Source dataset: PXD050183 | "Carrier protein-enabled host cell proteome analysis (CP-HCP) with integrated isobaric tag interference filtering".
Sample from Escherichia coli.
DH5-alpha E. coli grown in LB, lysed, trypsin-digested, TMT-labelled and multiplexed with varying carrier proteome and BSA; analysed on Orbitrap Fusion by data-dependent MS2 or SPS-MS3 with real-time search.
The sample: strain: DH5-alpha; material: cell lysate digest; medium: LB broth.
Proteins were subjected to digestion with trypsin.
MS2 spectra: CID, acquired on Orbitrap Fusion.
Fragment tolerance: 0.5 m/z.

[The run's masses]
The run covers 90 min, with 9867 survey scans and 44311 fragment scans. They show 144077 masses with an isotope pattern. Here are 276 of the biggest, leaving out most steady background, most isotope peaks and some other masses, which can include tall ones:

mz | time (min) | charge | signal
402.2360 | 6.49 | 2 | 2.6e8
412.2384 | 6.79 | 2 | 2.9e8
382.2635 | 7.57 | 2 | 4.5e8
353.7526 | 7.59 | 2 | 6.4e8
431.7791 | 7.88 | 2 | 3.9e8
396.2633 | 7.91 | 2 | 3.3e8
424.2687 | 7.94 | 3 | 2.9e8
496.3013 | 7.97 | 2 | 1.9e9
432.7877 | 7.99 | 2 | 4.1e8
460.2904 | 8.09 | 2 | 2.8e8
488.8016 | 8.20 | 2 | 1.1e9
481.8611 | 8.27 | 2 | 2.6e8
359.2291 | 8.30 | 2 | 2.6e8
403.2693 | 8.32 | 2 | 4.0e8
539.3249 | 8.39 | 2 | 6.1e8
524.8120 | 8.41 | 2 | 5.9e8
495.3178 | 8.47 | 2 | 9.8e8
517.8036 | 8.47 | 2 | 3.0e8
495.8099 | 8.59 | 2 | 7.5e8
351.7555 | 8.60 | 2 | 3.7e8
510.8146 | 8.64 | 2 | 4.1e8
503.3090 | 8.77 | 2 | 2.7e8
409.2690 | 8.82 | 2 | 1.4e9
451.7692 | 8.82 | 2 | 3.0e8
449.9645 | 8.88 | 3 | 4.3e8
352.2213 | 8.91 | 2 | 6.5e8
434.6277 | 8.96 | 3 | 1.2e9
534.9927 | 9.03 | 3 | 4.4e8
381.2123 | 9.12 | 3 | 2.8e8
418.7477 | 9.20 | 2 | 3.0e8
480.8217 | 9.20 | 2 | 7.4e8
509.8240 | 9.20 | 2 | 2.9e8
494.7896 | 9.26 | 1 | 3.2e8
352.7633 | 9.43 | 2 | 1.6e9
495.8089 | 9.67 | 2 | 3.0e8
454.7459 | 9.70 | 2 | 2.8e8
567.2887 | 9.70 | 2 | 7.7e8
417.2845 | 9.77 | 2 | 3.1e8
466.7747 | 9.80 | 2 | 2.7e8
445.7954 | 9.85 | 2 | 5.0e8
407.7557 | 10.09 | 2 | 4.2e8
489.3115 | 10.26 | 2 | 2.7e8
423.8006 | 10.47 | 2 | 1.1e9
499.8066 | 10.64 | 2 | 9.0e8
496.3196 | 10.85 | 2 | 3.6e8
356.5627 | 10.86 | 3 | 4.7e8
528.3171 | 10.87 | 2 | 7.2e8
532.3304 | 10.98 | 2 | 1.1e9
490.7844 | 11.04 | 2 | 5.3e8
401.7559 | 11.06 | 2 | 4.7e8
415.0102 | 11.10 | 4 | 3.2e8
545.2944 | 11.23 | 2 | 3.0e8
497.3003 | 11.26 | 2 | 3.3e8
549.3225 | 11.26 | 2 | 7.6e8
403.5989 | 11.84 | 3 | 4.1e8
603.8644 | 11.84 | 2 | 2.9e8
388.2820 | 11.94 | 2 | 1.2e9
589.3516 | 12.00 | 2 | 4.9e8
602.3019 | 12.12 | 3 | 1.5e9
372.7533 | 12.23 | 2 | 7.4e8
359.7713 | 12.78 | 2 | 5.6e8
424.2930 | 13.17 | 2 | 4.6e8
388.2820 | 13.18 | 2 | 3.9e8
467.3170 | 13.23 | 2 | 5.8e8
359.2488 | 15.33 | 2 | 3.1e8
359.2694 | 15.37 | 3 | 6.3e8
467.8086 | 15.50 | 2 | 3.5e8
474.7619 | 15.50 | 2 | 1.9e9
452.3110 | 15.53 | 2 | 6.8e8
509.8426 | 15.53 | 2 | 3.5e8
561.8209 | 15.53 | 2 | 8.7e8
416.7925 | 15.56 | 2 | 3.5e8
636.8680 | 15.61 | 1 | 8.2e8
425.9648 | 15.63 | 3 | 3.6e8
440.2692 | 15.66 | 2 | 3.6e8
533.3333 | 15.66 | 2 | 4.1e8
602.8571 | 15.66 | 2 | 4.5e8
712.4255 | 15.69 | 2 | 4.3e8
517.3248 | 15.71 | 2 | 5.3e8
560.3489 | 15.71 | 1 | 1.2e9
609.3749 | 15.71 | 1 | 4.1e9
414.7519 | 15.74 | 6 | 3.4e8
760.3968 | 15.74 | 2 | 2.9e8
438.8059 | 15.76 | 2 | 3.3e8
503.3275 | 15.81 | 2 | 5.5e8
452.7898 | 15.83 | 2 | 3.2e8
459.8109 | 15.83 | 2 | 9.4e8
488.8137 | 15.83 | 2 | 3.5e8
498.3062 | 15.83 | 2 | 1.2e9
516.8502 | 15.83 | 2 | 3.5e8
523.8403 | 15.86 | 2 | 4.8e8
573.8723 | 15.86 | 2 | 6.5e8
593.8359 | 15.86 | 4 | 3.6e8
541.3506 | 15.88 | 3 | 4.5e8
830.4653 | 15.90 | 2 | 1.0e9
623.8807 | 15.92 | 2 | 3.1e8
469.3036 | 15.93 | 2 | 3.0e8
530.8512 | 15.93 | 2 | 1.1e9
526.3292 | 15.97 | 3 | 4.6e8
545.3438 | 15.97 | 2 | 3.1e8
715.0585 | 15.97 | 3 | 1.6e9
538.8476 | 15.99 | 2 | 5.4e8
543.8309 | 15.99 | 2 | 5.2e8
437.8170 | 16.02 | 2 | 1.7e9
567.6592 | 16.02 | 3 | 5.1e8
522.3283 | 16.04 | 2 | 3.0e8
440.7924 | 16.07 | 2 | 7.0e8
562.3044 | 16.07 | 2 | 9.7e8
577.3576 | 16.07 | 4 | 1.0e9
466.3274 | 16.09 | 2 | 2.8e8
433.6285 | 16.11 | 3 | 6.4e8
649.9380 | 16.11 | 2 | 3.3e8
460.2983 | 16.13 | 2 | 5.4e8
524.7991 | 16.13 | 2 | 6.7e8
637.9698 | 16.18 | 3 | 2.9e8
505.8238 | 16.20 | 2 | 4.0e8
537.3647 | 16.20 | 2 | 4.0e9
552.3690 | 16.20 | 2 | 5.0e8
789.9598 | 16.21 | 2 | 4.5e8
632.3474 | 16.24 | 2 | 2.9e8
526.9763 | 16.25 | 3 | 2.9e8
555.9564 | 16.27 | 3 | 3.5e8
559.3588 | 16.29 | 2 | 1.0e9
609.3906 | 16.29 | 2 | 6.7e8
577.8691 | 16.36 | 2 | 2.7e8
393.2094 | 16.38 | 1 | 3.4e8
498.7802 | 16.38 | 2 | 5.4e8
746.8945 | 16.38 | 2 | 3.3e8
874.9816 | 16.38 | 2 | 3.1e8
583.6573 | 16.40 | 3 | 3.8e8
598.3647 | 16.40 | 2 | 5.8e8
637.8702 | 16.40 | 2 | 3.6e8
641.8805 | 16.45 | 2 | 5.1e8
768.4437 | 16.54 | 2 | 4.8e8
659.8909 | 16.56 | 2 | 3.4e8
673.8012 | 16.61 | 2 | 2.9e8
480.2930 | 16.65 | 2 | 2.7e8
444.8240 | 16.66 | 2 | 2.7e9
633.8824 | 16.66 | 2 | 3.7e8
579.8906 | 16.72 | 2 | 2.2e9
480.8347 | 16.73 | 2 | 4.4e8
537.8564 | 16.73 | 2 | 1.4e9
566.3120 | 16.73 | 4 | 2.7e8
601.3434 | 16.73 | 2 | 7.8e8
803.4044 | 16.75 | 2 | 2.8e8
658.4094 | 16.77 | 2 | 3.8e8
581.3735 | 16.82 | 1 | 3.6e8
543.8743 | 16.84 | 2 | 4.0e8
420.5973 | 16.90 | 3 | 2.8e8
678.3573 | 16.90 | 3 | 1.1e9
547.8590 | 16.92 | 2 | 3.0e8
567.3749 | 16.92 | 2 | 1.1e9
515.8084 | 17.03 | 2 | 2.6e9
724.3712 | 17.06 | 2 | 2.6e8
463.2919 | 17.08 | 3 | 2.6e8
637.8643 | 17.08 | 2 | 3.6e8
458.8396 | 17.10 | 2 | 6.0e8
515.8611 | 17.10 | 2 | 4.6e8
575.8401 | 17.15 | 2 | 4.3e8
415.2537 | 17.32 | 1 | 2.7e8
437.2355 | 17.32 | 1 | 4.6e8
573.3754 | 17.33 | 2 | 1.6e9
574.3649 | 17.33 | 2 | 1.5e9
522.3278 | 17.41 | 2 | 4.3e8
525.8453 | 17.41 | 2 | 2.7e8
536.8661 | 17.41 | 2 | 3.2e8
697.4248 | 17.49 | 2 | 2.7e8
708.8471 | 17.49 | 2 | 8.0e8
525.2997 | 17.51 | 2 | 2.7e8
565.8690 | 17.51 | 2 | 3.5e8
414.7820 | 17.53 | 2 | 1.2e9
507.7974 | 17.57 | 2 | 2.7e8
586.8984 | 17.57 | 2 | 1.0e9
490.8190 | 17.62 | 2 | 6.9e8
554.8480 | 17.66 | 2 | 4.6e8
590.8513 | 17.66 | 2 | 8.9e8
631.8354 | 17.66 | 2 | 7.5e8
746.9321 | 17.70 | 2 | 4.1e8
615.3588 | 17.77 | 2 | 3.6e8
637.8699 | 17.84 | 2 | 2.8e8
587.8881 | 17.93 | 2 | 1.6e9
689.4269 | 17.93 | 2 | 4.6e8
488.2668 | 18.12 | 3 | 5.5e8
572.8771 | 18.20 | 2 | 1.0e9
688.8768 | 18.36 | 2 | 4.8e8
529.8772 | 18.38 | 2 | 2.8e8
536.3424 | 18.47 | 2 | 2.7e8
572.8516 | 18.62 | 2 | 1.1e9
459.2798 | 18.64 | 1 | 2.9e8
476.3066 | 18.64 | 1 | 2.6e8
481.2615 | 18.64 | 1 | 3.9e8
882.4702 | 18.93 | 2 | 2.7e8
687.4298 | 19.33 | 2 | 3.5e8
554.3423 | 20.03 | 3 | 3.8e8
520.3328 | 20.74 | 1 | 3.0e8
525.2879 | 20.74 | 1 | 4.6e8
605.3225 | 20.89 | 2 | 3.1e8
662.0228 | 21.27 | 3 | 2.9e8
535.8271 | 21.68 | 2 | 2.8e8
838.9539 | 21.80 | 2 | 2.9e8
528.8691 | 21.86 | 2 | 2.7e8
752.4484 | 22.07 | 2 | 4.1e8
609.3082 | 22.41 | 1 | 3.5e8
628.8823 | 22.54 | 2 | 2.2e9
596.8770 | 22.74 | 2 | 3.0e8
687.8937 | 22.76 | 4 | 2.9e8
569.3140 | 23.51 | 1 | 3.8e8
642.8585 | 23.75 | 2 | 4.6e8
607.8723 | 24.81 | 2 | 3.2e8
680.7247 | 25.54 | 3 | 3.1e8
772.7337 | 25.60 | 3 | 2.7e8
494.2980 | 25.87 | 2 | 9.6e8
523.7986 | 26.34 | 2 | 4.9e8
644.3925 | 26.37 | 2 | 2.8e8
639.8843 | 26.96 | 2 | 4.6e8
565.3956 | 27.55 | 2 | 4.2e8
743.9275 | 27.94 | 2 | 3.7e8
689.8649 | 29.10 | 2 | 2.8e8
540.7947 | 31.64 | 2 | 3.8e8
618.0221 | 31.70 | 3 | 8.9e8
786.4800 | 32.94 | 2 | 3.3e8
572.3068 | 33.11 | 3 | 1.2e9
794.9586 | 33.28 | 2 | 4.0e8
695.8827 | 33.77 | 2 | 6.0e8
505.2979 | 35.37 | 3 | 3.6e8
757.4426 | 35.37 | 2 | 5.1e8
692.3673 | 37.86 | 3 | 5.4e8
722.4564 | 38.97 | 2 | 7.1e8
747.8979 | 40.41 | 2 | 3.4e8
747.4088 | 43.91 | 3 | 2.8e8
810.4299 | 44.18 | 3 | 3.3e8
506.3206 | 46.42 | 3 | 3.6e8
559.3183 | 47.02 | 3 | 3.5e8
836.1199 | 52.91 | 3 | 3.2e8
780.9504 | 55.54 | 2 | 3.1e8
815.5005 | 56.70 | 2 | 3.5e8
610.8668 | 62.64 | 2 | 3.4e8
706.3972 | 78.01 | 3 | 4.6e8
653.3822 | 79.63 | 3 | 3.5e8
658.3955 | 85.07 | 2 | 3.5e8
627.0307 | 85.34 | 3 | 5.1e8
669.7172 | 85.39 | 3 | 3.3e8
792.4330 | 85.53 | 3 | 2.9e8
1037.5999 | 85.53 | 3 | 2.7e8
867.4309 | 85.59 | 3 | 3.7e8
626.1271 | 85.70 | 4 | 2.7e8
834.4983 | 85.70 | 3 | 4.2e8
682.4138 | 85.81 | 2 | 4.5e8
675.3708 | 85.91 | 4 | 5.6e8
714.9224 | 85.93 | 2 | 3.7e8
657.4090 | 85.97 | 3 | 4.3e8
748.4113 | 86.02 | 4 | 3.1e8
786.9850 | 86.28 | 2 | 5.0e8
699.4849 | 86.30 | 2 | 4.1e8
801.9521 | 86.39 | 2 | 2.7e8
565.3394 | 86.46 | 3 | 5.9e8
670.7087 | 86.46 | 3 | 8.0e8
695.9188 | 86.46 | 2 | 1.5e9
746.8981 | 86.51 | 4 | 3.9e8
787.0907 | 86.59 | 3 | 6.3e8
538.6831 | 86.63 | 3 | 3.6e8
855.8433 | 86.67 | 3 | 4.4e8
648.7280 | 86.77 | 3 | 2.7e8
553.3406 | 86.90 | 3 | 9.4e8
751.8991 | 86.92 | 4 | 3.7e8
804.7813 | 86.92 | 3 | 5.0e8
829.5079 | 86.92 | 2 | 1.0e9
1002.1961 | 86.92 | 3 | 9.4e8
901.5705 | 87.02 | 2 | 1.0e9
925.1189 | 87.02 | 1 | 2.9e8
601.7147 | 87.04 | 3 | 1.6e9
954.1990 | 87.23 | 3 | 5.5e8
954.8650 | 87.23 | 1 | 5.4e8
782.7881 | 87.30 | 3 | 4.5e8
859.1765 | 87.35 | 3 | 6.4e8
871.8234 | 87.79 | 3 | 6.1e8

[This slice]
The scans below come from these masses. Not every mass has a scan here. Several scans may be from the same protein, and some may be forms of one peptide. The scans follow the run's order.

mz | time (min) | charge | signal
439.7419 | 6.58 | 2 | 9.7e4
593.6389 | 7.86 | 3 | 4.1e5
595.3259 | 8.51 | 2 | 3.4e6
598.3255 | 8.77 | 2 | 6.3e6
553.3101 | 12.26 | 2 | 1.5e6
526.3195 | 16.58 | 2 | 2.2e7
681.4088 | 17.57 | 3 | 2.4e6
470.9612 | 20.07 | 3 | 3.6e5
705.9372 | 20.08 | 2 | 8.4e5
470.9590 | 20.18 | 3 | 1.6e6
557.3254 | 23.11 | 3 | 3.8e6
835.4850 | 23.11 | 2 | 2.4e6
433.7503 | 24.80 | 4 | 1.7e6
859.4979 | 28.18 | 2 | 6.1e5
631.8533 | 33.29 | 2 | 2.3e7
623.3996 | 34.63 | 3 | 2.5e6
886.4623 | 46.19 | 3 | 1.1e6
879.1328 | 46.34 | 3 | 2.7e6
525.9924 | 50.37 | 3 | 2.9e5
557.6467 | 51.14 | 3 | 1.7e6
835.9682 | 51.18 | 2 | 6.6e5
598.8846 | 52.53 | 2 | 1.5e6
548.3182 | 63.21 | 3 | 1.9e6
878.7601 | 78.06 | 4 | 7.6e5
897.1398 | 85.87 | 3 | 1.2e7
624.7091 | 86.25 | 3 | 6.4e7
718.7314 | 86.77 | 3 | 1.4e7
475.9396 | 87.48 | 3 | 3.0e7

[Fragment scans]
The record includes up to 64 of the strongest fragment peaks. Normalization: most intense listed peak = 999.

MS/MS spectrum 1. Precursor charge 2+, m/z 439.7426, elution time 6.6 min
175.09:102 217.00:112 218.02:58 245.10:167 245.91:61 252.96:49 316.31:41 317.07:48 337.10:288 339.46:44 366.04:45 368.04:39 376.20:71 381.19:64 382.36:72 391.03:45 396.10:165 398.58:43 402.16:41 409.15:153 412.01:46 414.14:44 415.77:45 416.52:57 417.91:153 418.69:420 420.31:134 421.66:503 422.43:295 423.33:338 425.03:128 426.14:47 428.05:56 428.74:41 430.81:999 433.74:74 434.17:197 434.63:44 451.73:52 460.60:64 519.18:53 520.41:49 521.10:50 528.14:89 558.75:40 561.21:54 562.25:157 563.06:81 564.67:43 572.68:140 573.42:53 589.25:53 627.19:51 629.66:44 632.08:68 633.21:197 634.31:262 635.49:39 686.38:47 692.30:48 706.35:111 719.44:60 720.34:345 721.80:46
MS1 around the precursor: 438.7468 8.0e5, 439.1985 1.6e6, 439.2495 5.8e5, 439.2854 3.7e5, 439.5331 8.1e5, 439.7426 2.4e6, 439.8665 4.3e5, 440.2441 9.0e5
Labelled peaks: none made
Likeliest peptide: no confident match

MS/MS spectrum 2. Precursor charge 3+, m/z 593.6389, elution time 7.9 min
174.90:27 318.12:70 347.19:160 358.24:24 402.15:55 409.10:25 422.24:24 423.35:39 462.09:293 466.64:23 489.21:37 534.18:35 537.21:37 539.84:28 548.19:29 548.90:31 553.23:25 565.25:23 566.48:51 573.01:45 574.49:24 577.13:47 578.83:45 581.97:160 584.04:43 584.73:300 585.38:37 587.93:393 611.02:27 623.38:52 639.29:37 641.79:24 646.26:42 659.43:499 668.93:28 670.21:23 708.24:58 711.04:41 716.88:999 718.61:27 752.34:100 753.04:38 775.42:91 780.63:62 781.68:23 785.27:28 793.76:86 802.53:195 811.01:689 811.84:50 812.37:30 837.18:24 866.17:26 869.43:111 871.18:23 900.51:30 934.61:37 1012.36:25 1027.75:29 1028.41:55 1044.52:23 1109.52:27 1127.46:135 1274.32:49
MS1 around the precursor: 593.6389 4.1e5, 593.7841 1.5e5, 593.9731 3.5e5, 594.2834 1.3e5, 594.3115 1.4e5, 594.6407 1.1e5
Labelled peaks: y3+ at 347.19, y4+ at 462.09, b5++ at 537.21, y5+ at 577.13, parent-H2O+++ at 587.93, b7++ at 659.43, y10++ at 711.04, b8++ at 716.88, b9++ at 752.34, b10-H2O++ at 793.76
Likeliest peptide: [TMT6plex]-EK[TMT6plex]ENNEDDATR
Confidence: confident, 99%
Other possibilities: none found
Protein: Tail-specific protease (prc, P23865)

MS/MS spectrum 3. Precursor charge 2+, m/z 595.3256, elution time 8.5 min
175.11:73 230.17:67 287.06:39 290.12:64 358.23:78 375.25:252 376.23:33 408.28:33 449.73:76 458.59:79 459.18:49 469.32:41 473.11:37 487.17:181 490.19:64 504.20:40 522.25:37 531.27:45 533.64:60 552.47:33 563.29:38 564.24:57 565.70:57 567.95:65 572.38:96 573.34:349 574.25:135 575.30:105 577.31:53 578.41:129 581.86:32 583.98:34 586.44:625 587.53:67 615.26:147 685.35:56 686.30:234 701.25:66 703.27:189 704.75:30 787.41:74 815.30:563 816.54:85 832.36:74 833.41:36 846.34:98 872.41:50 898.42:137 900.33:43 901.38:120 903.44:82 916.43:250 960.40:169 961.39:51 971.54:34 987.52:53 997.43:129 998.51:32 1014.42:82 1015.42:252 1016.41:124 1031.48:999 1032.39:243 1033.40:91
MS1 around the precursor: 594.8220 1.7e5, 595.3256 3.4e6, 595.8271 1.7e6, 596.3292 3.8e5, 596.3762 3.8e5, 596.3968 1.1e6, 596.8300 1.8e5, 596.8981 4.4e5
Labelled peaks: y1+ at 175.11, b1+ at 287.06, y3+ at 375.25, y3+ M+1 at 376.23, a3+ at 459.18, b3-H2O+ at 469.32, b3+ at 487.17, y4+ at 504.20, y5+ at 575.30, parent-H2O++ at 586.44, b4+ at 615.26, y6-H2O+ at 685.35, b5+ at 686.30, y6+ at 703.27, b6+ at 815.30, y7+ at 832.36, y7+ M+1 at 833.41, b7-H2O+ at 898.42, y8+ at 903.44, b7+ at 916.43, b8-H2O+ at 997.43, b8+ at 1015.42, b8+ M+1 at 1016.41
Likeliest peptide: [TMT6plex]-GAEQAETVR
Confidence: confident, 99%
Other possibilities: none found
Protein: Cell division protein FtsN (ftsN, P29131)

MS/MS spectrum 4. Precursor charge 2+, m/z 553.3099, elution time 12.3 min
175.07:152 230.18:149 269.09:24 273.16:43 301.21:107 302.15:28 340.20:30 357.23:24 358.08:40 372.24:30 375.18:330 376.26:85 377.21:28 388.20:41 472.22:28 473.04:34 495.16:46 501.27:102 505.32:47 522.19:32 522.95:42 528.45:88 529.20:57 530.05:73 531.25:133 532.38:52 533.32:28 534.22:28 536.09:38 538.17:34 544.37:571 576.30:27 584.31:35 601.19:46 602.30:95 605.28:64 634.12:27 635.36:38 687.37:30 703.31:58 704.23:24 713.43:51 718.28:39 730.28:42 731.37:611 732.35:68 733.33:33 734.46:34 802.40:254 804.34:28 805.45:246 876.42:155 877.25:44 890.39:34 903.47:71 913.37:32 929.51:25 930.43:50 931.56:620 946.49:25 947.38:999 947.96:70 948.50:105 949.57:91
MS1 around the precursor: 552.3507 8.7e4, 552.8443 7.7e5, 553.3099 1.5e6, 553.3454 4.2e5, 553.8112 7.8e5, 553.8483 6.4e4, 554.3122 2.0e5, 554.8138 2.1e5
Labelled peaks: y1+ at 175.07, a1+ at 273.16, b1+ at 301.21, y3-H2O+ at 357.23, y3+ at 375.18, y3+ M+1 at 376.26, b2+ at 388.20, b3+ at 501.27, parent-H2O++ at 544.37, b4-H2O+ at 584.31, b4+ at 602.30, y5+ at 605.28, b5-H2O+ at 713.43, y6+ at 718.28, b5+ at 731.37, b5+ M+1 at 732.35, b6+ at 802.40, y7+ at 805.45, a7+ at 903.47, b7-H2O+ at 913.37, b7+ at 931.56
Likeliest peptide: [TMT6plex]-ASLTEAER
Confidence: confident, 99%
Other possibilities: none found
Protein: Stringent starvation protein A (sspA, P0ACA5)

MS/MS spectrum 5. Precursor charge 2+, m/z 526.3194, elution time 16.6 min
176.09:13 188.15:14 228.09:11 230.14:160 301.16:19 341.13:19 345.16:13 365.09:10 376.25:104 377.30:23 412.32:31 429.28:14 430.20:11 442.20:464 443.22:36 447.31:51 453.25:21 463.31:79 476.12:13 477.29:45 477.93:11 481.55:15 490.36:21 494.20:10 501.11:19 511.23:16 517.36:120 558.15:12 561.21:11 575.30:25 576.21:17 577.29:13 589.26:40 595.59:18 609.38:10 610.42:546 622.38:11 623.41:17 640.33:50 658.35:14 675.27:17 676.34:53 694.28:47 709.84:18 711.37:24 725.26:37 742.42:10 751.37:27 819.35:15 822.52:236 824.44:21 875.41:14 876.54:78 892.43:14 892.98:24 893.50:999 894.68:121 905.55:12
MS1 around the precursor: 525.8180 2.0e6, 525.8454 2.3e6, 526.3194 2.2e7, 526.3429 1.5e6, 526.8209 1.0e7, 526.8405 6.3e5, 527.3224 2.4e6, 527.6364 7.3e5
Labelled peaks: y1+ at 376.25, y1+ M+1 at 377.30, b4+ at 412.32, y2+ at 477.29, parent-H2O++ at 517.36, b5+ at 575.30, y3+ at 640.33, b6+ at 676.34, y4-NH3+ at 694.28, y4+ at 711.37, y5+ at 824.44
Likeliest peptide: INLAYTK[TMT6plex]
Confidence: leaning, 75%
Other possibilities: none found
Protein: Multidrug efflux pump subunit AcrA (acrA, P0AE07) (or a close relative), if the peptide is right

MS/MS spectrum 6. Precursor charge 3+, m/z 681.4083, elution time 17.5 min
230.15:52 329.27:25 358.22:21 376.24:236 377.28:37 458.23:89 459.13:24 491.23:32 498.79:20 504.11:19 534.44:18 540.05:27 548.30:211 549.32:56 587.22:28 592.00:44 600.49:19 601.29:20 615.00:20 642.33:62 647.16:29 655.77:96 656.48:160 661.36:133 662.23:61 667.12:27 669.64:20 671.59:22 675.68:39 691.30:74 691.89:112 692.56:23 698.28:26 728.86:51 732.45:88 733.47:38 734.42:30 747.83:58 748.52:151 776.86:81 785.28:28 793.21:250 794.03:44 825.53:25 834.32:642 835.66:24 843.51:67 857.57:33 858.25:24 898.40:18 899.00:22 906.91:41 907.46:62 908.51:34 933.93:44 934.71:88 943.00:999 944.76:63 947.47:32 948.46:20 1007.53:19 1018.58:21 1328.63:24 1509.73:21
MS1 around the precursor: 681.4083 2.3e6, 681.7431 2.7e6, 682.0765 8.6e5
Labelled peaks: b1+ at 329.27, y1+ at 376.24, y1+ M+1 at 377.28, b2+ at 458.23, b2+ M+1 at 459.13, y2+ at 491.23, y3+ at 548.30, y3+ M+1 at 549.32, b9++ at 592.00, y4+ at 661.36, y4+ M+1 at 662.23, b11++ at 691.89, b4-NH3+ at 698.28, y5+ at 732.45, b12++ at 747.83, b13++ at 776.86, y13++ at 793.21, b14++ at 834.32, y6-NH3+ at 843.51, y14++ at 857.57, b6-H2O+ at 907.46, y7+ at 947.47, y7+ M+1 at 948.46, y8+ at 1018.58
Likeliest peptide: [TMT6plex]-VETRPIVASQAIGDK[TMT6plex]
Confidence: confident, 99%
Other possibilities: none found
Protein: Multidrug efflux pump subunit AcrA (acrA, P0AE07)

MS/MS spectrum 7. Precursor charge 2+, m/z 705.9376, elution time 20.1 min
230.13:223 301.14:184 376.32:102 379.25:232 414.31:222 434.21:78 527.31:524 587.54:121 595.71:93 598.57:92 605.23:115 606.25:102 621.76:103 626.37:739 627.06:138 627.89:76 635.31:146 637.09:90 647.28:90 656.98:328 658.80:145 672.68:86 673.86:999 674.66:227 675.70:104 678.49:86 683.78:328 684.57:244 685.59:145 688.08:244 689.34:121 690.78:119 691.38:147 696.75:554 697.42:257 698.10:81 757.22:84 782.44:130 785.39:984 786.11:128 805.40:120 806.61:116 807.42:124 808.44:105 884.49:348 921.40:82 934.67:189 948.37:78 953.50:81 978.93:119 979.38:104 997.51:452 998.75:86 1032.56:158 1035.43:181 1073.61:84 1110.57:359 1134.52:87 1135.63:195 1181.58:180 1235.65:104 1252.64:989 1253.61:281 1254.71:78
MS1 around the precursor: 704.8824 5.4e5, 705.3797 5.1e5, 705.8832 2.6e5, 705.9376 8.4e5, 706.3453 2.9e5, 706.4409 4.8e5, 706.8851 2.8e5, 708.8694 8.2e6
Labelled peaks: b1+ at 301.14, b2+ at 414.31, b3+ at 527.31, b4+ at 626.37, parent-H2O++ at 696.75, y7+ at 785.39, y8+ at 884.49, y9+ at 997.51, y10+ at 1110.57, b9+ at 1135.63
Likeliest peptide: [TMT6plex]-AILVPQQGVTR
Confidence: confident, 99%
Other possibilities: none found
Protein: Multidrug efflux pump subunit AcrA (acrA, P0AE07)

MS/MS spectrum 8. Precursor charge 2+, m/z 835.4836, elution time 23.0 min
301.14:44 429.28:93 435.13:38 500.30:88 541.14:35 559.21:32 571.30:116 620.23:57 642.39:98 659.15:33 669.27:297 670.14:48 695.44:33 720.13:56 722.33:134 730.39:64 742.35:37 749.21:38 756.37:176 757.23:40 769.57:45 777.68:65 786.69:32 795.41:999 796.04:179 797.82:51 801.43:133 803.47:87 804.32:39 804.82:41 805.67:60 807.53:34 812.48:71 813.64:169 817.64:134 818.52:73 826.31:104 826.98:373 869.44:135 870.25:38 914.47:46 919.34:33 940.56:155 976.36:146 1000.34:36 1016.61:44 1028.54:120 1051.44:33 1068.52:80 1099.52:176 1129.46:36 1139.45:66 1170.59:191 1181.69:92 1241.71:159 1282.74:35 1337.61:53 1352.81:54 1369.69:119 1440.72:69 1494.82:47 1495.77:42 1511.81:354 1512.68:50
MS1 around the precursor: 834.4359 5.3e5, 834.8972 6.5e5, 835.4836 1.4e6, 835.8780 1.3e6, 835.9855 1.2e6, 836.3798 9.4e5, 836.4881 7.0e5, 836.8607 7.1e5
Labelled peaks: b1+ at 301.14, b2+ at 429.28, b3+ at 500.30, b4+ at 571.30, b5+ at 642.39, y6+ at 730.39, b6+ at 756.37, b6+ M+1 at 757.23, y7+ at 801.43, parent-H2O++ at 826.31, b7+ at 869.44, b7+ M+1 at 870.25, y8+ at 914.47, b8+ at 940.56, y9+ at 1028.54, b9+ at 1068.52, y10+ at 1099.52, y11+ at 1170.59, b10+ at 1181.69, y12+ at 1241.71, b11+ at 1282.74, y13+ at 1369.69, b13+ at 1495.77
Likeliest peptide: [TMT6plex]-AQAAANIAQLTVNR
Confidence: confident, 99%
Other possibilities: none found
Protein: Multidrug efflux pump subunit AcrA (acrA, P0AE07)

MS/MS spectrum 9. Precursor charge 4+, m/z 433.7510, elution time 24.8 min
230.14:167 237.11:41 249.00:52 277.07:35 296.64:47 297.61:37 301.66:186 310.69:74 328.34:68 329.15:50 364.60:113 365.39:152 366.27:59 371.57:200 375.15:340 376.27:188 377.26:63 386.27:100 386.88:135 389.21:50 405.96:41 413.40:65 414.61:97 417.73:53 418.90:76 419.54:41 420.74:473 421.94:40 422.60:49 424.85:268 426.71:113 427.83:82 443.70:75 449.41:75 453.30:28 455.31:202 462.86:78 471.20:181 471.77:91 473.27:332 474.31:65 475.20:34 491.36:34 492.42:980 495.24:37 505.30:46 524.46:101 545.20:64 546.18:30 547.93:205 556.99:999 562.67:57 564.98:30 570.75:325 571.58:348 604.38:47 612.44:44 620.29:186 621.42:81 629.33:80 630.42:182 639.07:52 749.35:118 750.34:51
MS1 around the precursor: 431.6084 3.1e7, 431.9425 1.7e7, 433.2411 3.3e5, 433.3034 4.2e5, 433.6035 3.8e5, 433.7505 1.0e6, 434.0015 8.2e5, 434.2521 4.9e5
Labelled peaks: b5++ at 375.15, y1+ at 376.27, y1+ M+1 at 377.26, b2+ at 386.27, y8+++ at 420.74, y5-H2O++ at 426.71, b3-H2O+ at 455.31, b3+ at 473.27, b3+ M+1 at 474.31, y6++ at 492.42, y2+ at 505.30, y7-H2O++ at 547.93, y7++ at 556.99, y3+ at 604.38, b4+ at 620.29, b4+ M+1 at 621.42, y8++ at 630.42, b5+ at 749.35, b5+ M+1 at 750.34
Likeliest peptide: [TMT6plex]-GVSFEIEHVEK[TMT6plex]
Confidence: confident, 99%
Other possibilities: none found
Protein: Stringent starvation protein A (sspA, P0ACA5)

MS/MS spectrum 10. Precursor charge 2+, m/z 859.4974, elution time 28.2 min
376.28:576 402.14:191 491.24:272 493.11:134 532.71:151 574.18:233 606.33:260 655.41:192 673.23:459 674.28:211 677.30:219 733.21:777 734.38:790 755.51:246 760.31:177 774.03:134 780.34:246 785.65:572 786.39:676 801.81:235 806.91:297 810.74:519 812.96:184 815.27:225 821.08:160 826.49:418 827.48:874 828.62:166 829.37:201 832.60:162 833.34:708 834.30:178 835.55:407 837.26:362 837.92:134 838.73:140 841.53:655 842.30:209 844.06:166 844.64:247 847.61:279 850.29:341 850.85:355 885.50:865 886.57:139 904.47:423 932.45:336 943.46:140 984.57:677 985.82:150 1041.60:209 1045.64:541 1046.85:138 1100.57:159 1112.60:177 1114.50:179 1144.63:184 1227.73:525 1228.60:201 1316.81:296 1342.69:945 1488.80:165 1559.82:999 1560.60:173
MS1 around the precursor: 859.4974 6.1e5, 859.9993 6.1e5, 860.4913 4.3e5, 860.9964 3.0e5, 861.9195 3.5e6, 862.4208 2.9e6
Labelled peaks: y1+ at 376.28, b2+ at 402.14, y2+ at 491.24, b4+ at 574.18, y3+ at 606.33, b5-H2O+ at 655.41, b5+ at 673.23, b5+ M+1 at 674.28, y4+ at 677.30, y5+ at 734.38, b6+ at 786.39, y6+ at 833.34, y6+ M+1 at 834.30, parent-H2O++ at 850.85, b7+ at 885.50, b7+ M+1 at 886.57, y7+ at 932.45, b8+ at 984.57, b9+ at 1041.60, y8+ at 1045.64, b10+ at 1112.60, y9+ at 1144.63, b11+ at 1227.73, b11+ M+1 at 1228.60, y11+ at 1316.81, b12+ at 1342.69
Likeliest peptide: [TMT6plex]-GDATVLVVGADDK[TMT6plex]
Confidence: confident, 99%
Other possibilities: none found
Protein: Multidrug efflux pump subunit AcrA (acrA, P0AE07)

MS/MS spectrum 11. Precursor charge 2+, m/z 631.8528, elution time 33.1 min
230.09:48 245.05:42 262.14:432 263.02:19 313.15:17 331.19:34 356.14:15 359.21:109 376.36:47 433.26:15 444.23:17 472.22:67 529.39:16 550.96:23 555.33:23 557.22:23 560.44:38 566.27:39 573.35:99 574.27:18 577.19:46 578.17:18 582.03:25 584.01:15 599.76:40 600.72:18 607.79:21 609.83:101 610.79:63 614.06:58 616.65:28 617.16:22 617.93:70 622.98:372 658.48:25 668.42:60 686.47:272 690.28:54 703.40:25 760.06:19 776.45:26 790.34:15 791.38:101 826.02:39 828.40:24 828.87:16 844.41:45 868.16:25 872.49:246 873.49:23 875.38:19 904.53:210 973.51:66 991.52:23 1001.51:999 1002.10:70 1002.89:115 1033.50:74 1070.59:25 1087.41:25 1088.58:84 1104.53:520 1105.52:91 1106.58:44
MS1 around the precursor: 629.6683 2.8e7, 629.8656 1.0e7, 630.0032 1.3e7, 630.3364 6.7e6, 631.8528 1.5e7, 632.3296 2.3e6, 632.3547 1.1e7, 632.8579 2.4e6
Labelled peaks: y2-NH3+ at 245.05, y2+ at 262.14, a1+ at 331.19, b1+ at 359.21, b2+ at 472.22, b3-H2O+ at 555.33, b3+ at 573.35, b3+ M+1 at 574.27, y4+ at 577.19, y4+ M+1 at 578.17, parent-H2O++ at 622.98, a4+ at 658.48, b4-H2O+ at 668.42, b4+ at 686.47, y5+ at 690.28, y6+ at 791.38, b5+ at 872.49, b5+ M+1 at 873.49, y7+ at 904.53, a6+ at 973.51, b6+ at 1001.51, b7-H2O+ at 1070.59, b7+ at 1088.58
Likeliest peptide: [TMT6plex]-ELTLWESR
Confidence: confident, 99%
Other possibilities: none found
Protein: Stringent starvation protein A (sspA, P0ACA5)

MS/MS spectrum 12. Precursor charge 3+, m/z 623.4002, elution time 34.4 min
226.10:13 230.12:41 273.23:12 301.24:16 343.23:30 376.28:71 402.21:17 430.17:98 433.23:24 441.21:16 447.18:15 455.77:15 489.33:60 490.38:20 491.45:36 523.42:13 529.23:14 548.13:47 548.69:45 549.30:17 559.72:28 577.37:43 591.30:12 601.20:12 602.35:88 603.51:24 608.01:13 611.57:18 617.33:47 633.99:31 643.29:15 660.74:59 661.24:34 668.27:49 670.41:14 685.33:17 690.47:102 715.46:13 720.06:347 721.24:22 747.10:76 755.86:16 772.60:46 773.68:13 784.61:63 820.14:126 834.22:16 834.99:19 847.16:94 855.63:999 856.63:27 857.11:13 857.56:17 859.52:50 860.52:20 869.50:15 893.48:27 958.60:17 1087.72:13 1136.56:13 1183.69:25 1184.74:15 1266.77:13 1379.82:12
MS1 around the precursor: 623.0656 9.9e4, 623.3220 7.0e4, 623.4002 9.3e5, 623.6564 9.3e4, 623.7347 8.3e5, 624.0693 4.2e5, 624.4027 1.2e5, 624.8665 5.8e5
Labelled peaks: b4++ at 343.23, y1+ at 376.28, b2+ at 430.17, y2+ at 489.33, y2+ M+1 at 490.38, b8++ at 548.69, b9++ at 577.37, y3+ at 602.35, y3+ M+1 at 603.51, parent-H2O+++ at 617.33, b10++ at 633.99, b4-NH3+ at 668.27, b11++ at 690.47, y11++ at 720.06, b12++ at 747.10, y5+ at 772.60, y5+ M+1 at 773.68, y12++ at 784.61, y6+ at 859.52, y6+ M+1 at 860.52, b6-NH3+ at 893.48, y7+ at 958.60, y9+ at 1183.69, y9+ M+1 at 1184.74, b11+ at 1379.82
Likeliest peptide: [TMT6plex]-AEVRPQVSGIILK[TMT6plex]
Confidence: confident, 99%
Other possibilities: none found
Protein: Multidrug efflux pump subunit AcrA (acrA, P0AE07)

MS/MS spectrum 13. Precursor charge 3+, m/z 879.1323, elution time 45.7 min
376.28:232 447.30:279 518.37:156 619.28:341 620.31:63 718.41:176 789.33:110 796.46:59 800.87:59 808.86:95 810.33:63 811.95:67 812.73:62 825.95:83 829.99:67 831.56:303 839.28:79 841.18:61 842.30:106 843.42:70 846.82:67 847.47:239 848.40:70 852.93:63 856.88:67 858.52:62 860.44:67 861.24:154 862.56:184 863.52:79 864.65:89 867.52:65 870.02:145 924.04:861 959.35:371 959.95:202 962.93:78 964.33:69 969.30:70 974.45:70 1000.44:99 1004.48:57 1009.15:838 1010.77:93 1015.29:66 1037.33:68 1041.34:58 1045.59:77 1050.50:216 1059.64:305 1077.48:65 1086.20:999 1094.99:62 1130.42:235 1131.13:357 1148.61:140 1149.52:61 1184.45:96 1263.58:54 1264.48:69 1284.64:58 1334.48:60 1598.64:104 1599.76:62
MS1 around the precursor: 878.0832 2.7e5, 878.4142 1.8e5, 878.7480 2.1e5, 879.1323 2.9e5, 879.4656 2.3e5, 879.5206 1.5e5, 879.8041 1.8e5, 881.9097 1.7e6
Labelled peaks: y1+ at 376.28, y2+ at 447.30, y3+ at 518.37, y4+ at 619.28, y4+ M+1 at 620.31, y5+ at 718.41, y6+ at 789.33, b13++ at 831.56, y7+ at 860.44, b15++ at 924.04, b16++ at 959.35, b6+ at 964.33, y8+ at 974.45, b17-H2O++ or b17-NH3++ at 1000.44, b17++ at 1009.15, y9+ at 1045.59, b18-H2O++ at 1050.50, b18++ at 1059.64, b7+ at 1077.48, b19-H2O++ at 1086.20, b19++ at 1094.99, b8+ at 1148.61, b8+ M+1 at 1149.52, b9+ at 1263.58, b10+ at 1334.48
Likeliest peptide: [TMT6plex]-QEYDQALADAQQANAAVTAAK[TMT6plex]
Confidence: confident, 99%
Other possibilities: none found
Protein: Multidrug efflux pump subunit AcrA (acrA, P0AE07)

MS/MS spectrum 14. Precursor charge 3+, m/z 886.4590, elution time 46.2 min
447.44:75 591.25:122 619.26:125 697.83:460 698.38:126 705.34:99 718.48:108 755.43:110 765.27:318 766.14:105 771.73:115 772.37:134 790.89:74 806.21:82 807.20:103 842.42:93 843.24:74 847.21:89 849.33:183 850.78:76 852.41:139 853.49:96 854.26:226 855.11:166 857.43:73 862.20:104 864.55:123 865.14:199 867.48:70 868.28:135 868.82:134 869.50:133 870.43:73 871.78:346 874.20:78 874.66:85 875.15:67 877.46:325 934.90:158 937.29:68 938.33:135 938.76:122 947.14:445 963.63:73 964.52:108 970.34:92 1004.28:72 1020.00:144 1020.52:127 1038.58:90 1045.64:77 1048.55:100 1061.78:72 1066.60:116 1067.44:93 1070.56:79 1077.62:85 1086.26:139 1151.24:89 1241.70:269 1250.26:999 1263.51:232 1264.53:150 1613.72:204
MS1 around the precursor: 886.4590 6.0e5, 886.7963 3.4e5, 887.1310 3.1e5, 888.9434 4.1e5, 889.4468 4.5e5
Labelled peaks: none made
Likeliest peptide: no confident match

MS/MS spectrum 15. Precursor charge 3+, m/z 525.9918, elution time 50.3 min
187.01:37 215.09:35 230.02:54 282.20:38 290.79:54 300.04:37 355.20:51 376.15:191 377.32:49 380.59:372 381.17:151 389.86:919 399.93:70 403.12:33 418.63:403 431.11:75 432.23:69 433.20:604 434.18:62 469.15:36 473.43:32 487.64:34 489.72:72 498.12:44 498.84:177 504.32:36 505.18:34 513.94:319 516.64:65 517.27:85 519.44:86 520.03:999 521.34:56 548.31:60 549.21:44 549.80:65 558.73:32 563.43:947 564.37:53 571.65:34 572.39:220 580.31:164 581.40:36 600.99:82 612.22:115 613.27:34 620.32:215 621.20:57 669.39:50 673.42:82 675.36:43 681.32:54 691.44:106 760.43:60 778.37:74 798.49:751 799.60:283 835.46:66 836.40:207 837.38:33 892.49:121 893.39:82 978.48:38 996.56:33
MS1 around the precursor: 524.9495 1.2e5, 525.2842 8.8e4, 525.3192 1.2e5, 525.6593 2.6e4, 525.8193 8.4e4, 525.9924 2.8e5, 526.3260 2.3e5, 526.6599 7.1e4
Labelled peaks: y1+ at 376.15, y1+ M+1 at 377.32, y5-NH3++ or y5-H2O++ at 381.17, y5++ at 389.86, y2+ at 433.20, y2+ M+1 at 434.18, b8-H2O++ at 489.72, b8++ at 498.84, parent-H2O+++ at 520.03, b9-H2O++ at 563.43, b9++ at 572.39, y3+ at 580.31, y3+ M+1 at 581.40, b10++ at 600.99, b4+ at 612.22, b4+ M+1 at 613.27, b5+ at 669.39, y4+ at 681.32, y5+ at 778.37, b6+ at 798.49, b6+ M+1 at 799.60, b8-H2O+ at 978.48, b8+ at 996.56
Likeliest peptide: [TMT6plex]-ALVVGEPTFGK[TMT6plex]
Confidence: confident, 99%
Other possibilities: none found
Protein: Tail-specific protease (prc, P23865)

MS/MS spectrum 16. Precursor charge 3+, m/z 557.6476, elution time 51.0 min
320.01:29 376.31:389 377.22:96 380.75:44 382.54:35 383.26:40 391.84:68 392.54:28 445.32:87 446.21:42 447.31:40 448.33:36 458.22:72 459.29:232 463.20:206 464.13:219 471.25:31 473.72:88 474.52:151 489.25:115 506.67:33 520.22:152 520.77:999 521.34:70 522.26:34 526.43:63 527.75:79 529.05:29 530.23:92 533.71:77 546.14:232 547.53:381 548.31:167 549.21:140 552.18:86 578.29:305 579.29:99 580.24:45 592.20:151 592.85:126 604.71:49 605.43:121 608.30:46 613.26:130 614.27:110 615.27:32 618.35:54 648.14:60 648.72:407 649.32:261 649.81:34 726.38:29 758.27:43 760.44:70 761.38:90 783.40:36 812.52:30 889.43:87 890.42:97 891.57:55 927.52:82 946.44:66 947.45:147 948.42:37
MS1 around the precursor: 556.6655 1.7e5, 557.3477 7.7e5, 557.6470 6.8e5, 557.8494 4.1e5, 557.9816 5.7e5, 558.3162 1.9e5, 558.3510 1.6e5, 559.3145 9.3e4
Labelled peaks: y1+ at 376.31, y1+ M+1 at 377.22, b5++ at 380.75, y5++ at 391.84, b6++ or y2-H2O+ at 445.32, y2+ at 463.20, b7++ at 473.72, y7-H2O++ at 520.77, y7++ at 530.23, b8++ at 547.53, y3+ at 578.29, y3+ M+1 at 579.29, b4+ at 613.26, b10++ at 648.72, b5+ at 760.44, b6+ at 889.43, b7+ at 946.44
Likeliest peptide: [TMT6plex]-AQLAFEGFDSK[TMT6plex]
Confidence: confident, 99%
Other possibilities: none found
Protein: Cell division protein FtsN (ftsN, P29131)

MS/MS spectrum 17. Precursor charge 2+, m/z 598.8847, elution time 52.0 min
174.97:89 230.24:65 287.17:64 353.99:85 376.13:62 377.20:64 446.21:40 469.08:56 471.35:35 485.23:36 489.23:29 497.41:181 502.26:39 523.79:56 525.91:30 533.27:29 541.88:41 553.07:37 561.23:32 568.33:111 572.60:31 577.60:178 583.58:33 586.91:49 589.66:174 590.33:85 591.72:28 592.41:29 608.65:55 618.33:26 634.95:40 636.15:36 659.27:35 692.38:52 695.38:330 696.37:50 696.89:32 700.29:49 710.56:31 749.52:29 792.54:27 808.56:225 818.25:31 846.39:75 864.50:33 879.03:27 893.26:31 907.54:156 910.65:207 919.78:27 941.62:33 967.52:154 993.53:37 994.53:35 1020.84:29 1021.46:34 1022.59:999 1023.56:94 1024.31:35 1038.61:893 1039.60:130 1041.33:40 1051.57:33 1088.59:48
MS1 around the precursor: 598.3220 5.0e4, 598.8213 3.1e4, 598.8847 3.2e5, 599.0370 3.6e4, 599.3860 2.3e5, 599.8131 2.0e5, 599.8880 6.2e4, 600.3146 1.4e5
Labelled peaks: y1+ at 174.97, b1+ at 287.17, y4-NH3+ at 485.23, b3+ at 497.41, y4+ at 502.26, a4+ at 568.33, parent-H2O++ at 589.66, b5+ at 695.38, b5+ M+1 at 696.37, b6+ at 808.56, b7+ at 907.54, y8+ at 910.65, b8+ at 1022.59, b8+ M+1 at 1023.56
Likeliest peptide: [TMT6plex]-GPLVVLVDR
Confidence: fairly confident, 95%
Other possibilities: none found
Protein: Tail-specific protease (prc, P23865)

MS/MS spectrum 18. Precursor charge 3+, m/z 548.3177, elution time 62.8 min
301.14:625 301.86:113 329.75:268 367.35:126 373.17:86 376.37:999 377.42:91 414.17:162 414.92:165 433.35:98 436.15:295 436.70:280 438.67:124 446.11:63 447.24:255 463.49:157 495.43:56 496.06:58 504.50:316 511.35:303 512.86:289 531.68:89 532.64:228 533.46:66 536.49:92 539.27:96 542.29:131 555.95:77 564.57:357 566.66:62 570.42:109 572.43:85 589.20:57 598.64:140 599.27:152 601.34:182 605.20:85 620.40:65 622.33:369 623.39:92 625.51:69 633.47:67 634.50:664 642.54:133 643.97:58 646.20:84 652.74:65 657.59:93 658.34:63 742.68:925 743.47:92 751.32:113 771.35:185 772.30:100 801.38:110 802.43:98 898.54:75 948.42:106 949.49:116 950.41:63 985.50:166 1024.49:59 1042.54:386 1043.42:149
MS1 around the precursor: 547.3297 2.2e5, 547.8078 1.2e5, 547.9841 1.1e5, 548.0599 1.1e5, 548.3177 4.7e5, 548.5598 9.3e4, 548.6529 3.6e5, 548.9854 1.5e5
Labelled peaks: y4++ at 301.14, y5++ at 329.75, b7-H2O++ at 367.35, y6++ at 373.17, b7++ or y1+ at 376.37, y2+ at 447.24, y3+ at 504.50, y8++ at 511.35, b10-H2O++ at 512.86, parent-H2O+++ at 542.29, b11++ at 570.42, b12++ at 599.27, y4+ at 601.34, b6+ at 622.33, b6+ M+1 at 623.39, b13-H2O++ at 625.51, b13++ at 634.50, y11-H2O++ at 643.97, y11++ at 652.74, y5+ at 658.34, b7+ at 751.32, b8+ at 898.54, b9+ at 985.50, b10-H2O+ at 1024.49, b10+ at 1042.54, b10+ M+1 at 1043.42
Likeliest peptide: LPQLGIEFSGPGAK[TMT6plex]
Confidence: confident, 99%
Other possibilities: none found
Protein: Stringent starvation protein A (sspA, P0ACA5)

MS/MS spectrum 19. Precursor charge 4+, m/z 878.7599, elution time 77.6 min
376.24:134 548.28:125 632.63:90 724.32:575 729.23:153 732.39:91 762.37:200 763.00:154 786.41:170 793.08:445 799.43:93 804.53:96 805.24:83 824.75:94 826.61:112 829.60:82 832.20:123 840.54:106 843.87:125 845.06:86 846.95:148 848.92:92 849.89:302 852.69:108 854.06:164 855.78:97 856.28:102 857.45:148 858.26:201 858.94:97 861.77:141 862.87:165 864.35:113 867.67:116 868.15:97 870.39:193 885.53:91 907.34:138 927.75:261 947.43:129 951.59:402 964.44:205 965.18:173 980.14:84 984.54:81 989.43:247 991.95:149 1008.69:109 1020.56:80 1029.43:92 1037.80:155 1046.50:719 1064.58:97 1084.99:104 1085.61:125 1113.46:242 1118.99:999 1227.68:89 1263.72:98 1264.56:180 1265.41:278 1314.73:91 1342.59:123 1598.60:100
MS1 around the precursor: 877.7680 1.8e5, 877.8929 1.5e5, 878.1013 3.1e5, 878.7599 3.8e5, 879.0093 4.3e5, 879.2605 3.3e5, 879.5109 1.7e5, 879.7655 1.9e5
Relative to scan 6, this peptide measures about 1469.81 Da heavier. Shared peaks include scan 6's y1+, y3+, y5+ and y13++.
Labelled peaks: y1+ at 376.24, y3+ at 548.28, y16+++ at 724.32, y5+ at 732.39, b6+ at 786.41, y13++ at 793.08, b19+++ at 799.43, y19+++ at 824.75, y14++ or a7+ at 857.45, b7+ at 885.53, y15++ at 907.34, b23+++ at 927.75, y7+ or y23+++ at 947.43, b24+++ at 951.59, b15++ at 964.44, b8+ at 984.54, y26+++ at 1037.80, b27+++ at 1046.50, y16++ at 1085.61, b11+ at 1227.68, y20++ at 1264.56, y21++ or a12+ at 1314.73, b12+ at 1342.59
Likeliest peptide: [TMT6plex]-GDATVLVVGADDK[TMT6plex]VETRPIVASQAIGDK[TMT6plex]
Confidence: confident, 99%
Other possibilities: none found
Protein: Multidrug efflux pump subunit AcrA (acrA, P0AE07)

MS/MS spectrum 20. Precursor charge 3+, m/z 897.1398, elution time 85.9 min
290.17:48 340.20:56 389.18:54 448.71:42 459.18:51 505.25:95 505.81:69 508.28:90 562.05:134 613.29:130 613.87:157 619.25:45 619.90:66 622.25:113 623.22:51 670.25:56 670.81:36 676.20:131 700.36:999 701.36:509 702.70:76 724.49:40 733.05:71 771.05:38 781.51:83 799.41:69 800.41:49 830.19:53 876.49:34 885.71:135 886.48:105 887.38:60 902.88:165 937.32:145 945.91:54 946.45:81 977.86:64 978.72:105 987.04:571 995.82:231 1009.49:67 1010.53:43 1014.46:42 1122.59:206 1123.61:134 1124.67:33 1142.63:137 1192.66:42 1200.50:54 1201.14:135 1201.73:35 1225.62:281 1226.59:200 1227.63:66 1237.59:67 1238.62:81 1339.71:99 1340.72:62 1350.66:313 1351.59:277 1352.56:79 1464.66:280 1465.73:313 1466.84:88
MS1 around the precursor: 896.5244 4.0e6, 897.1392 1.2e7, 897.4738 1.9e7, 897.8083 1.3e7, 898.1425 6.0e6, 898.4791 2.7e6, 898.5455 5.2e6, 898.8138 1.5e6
Labelled peaks: y2+ at 290.17, y3+ at 389.18, b2+ at 459.18, b7++ at 505.25, y9++ at 508.28, y11++ at 613.29, y12++ at 670.25, y6+ at 700.36, y6+ M+1 at 701.36, b11++ at 733.05, y7+ at 799.41, y8+ at 886.48, y8+ M+1 at 887.38, b14++ at 902.88, b16++ at 995.82, b7+ at 1009.49, b7+ M+1 at 1010.53, y9+ at 1014.46, b8+ at 1122.59, b8+ M+1 at 1123.61, y11+ at 1225.62, y11+ M+1 at 1226.59, b9+ at 1237.59, y12+ at 1339.71, y12+ M+1 at 1340.72, b10+ at 1350.66, b10+ M+1 at 1351.59, b11+ at 1464.66, b11+ M+1 at 1465.73
Likeliest peptide: [TMT6plex]-DNPPQDLIDLNPNQSVPTLVDR
Confidence: confident, 99%
Other possibilities: none found
Protein: Stringent starvation protein A (sspA, P0ACA5)

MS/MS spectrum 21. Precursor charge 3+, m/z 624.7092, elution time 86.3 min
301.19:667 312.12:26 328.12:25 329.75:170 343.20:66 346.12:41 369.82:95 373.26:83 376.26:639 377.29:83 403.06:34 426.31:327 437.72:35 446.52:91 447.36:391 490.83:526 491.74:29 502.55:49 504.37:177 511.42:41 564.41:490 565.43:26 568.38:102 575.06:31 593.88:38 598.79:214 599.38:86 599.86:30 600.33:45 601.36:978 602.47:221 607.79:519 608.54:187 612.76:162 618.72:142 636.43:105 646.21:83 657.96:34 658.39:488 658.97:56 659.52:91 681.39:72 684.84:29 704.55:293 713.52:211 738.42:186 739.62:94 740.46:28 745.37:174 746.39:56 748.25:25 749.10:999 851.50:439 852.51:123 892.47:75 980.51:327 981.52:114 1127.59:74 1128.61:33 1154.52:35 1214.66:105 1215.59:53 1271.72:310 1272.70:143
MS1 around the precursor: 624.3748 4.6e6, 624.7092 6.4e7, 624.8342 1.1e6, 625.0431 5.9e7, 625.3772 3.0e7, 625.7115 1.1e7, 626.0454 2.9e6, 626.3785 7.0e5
Compared with scan 18, this peptide measures about 229.17 Da heavier. Recurring here: that scan's y2+, y3+, y4+, y4++, y5+, y5++, y6++ and y8++. Moved by the same mass: scan 18's b6+ to 851.50, b7+ to 980.51, b8+ to 1127.59, b9+ to 1214.66, b10+ to 1271.72.
Labelled peaks: y4++ at 301.19, y5++ at 329.75, b1+ at 343.20, b5++ at 369.82, y6++ at 373.26, y1+ at 376.26, y1+ M+1 at 377.29, b6++ at 426.31, y7-H2O++ at 437.72, y2+ at 447.36, b7++ at 490.83, y3+ at 504.37, y8++ at 511.42, b8++ at 564.41, b3+ at 568.38, b9-H2O++ at 598.79, y4+ at 601.36, y4+ M+1 at 602.47, b9++ at 607.79, parent-H2O+++ at 618.72, b10++ at 636.43, y5+ at 658.39, b4+ at 681.39, b11++ at 684.84, b12-H2O++ at 704.55, b12++ at 713.52, b5+ at 738.42, b5+ M+1 at 739.62, y6+ at 745.37, y6+ M+1 at 746.39, b13++ at 749.10, b6+ at 851.50, b6+ M+1 at 852.51, y7+ at 892.47, b7+ at 980.51, b7+ M+1 at 981.52, b8+ at 1127.59, b8+ M+1 at 1128.61, b9+ at 1214.66, b9+ M+1 at 1215.59, b10+ at 1271.72, b10+ M+1 at 1272.70
Likeliest peptide: [TMT6plex]-LPQLGIEFSGPGAK[TMT6plex]
Confidence: confident, 99%
Other possibilities: none found
Protein: Stringent starvation protein A (sspA, P0ACA5)

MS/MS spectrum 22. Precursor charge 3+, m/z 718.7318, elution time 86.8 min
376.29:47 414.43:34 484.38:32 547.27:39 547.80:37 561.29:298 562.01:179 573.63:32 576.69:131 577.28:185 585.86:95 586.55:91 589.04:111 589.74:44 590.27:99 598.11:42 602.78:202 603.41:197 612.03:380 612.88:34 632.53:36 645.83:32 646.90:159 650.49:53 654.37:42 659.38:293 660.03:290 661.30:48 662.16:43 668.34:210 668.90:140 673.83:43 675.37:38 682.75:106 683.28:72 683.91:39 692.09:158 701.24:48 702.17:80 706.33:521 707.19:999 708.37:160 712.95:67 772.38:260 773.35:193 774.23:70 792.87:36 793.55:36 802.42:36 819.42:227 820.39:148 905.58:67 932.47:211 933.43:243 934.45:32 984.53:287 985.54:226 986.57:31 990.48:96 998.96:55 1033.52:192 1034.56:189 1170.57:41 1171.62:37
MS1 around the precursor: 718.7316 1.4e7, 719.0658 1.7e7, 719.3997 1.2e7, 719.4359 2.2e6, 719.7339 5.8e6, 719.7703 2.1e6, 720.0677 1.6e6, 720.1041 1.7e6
Labelled peaks: b3+ or b8++ at 561.29, y10++ at 585.86, b9-H2O++ at 602.78, b9++ at 612.03, b10-H2O++ at 659.38, b10++ at 668.34, y12-H2O++ at 682.75, y12++ at 692.09, y6+ at 706.33, b5+ at 772.38, y7+ at 819.42, y7+ M+1 at 820.39, y8+ at 932.47, b7+ at 984.53, b7+ M+1 at 985.54, b16++ at 990.48, y9+ at 1033.52, y10+ at 1170.57, y10+ M+1 at 1171.62
Likeliest peptide: [TMT6plex]-AIFPNPDHTLLPGMFVR
Confidence: confident, 99%
Other possibilities: none found
Protein: Multidrug efflux pump subunit AcrA (acrA, P0AE07)

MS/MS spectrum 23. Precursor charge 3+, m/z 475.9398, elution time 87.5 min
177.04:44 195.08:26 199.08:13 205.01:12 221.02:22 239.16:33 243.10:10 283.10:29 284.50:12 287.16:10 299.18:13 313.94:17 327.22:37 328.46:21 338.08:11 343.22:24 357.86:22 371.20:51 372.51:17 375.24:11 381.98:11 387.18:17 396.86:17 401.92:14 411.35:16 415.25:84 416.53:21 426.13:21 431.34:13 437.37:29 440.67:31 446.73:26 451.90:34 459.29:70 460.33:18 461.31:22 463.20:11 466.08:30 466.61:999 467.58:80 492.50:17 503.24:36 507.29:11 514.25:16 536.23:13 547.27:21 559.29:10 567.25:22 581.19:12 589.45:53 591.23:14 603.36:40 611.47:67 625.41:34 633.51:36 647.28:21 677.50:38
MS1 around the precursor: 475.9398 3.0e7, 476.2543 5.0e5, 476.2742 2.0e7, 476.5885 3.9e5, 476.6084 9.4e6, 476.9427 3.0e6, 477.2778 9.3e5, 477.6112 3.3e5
Labelled peaks: none made
Likeliest peptide: unassigned

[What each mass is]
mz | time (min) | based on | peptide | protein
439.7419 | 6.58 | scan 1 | unassigned | -
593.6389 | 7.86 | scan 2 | [TMT6plex]-EK[TMT6plex]ENNEDDATR | prc
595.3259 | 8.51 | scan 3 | [TMT6plex]-GAEQAETVR | ftsN
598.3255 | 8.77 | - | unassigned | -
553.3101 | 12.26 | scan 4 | [TMT6plex]-ASLTEAER | sspA
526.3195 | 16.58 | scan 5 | INLAYTK[TMT6plex] (uncertain) | acrA (or a close relative), if the peptide is right
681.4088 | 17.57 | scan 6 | [TMT6plex]-VETRPIVASQAIGDK[TMT6plex] | acrA
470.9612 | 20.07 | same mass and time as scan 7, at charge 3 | [TMT6plex]-AILVPQQGVTR | acrA
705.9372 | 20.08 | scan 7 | [TMT6plex]-AILVPQQGVTR | acrA
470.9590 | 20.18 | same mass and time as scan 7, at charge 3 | [TMT6plex]-AILVPQQGVTR | acrA
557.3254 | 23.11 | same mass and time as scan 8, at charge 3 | [TMT6plex]-AQAAANIAQLTVNR | acrA
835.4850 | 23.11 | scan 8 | [TMT6plex]-AQAAANIAQLTVNR | acrA
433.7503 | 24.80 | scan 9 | [TMT6plex]-GVSFEIEHVEK[TMT6plex] | sspA
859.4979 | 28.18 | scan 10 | [TMT6plex]-GDATVLVVGADDK[TMT6plex] | acrA
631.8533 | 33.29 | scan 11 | [TMT6plex]-ELTLWESR | sspA
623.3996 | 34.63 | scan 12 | [TMT6plex]-AEVRPQVSGIILK[TMT6plex] | acrA
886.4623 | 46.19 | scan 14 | unassigned | -
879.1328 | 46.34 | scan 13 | [TMT6plex]-QEYDQALADAQQANAAVTAAK[TMT6plex] | acrA
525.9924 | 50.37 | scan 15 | [TMT6plex]-ALVVGEPTFGK[TMT6plex] | prc
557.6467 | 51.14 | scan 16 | [TMT6plex]-AQLAFEGFDSK[TMT6plex] | ftsN
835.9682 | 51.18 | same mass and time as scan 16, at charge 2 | [TMT6plex]-AQLAFEGFDSK[TMT6plex] | ftsN
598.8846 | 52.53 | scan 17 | [TMT6plex]-GPLVVLVDR | prc
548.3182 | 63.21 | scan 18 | LPQLGIEFSGPGAK[TMT6plex] | sspA
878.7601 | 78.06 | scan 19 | [TMT6plex]-GDATVLVVGADDK[TMT6plex]VETRPIVASQAIGDK[TMT6plex] | acrA
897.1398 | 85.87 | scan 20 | [TMT6plex]-DNPPQDLIDLNPNQSVPTLVDR | sspA
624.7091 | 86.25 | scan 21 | [TMT6plex]-LPQLGIEFSGPGAK[TMT6plex] | sspA
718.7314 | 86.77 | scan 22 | [TMT6plex]-AIFPNPDHTLLPGMFVR | acrA
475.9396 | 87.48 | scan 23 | unassigned | -

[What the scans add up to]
- Scans 2, 15 and 17: 3 peptides of Tail-specific protease (prc, P23865). These scans cover residues 440-448, 467-477 and 613-623 of its 682 residues.
- Scans 3 and 16: 2 peptides of Cell division protein FtsN (ftsN, P29131). These scans cover residues 257-276 of its 319 residues.
- Scans 4, 9, 11, 18, 20 and 21: 5 peptides of Stringent starvation protein A (sspA, P0ACA5). These scans cover residues 33-73, 168-181 and 198-205 of its 212 residues.
- Scans 6, 7, 8, 10, 12, 13, 19 and 22: 8 peptides of Multidrug efflux pump subunit AcrA (acrA, P0AE07). These scans cover residues 66-78, 115-128, 141-161, 278-294, 305-315 and 319-346 of its 397 residues. Scan 5 may belong here too.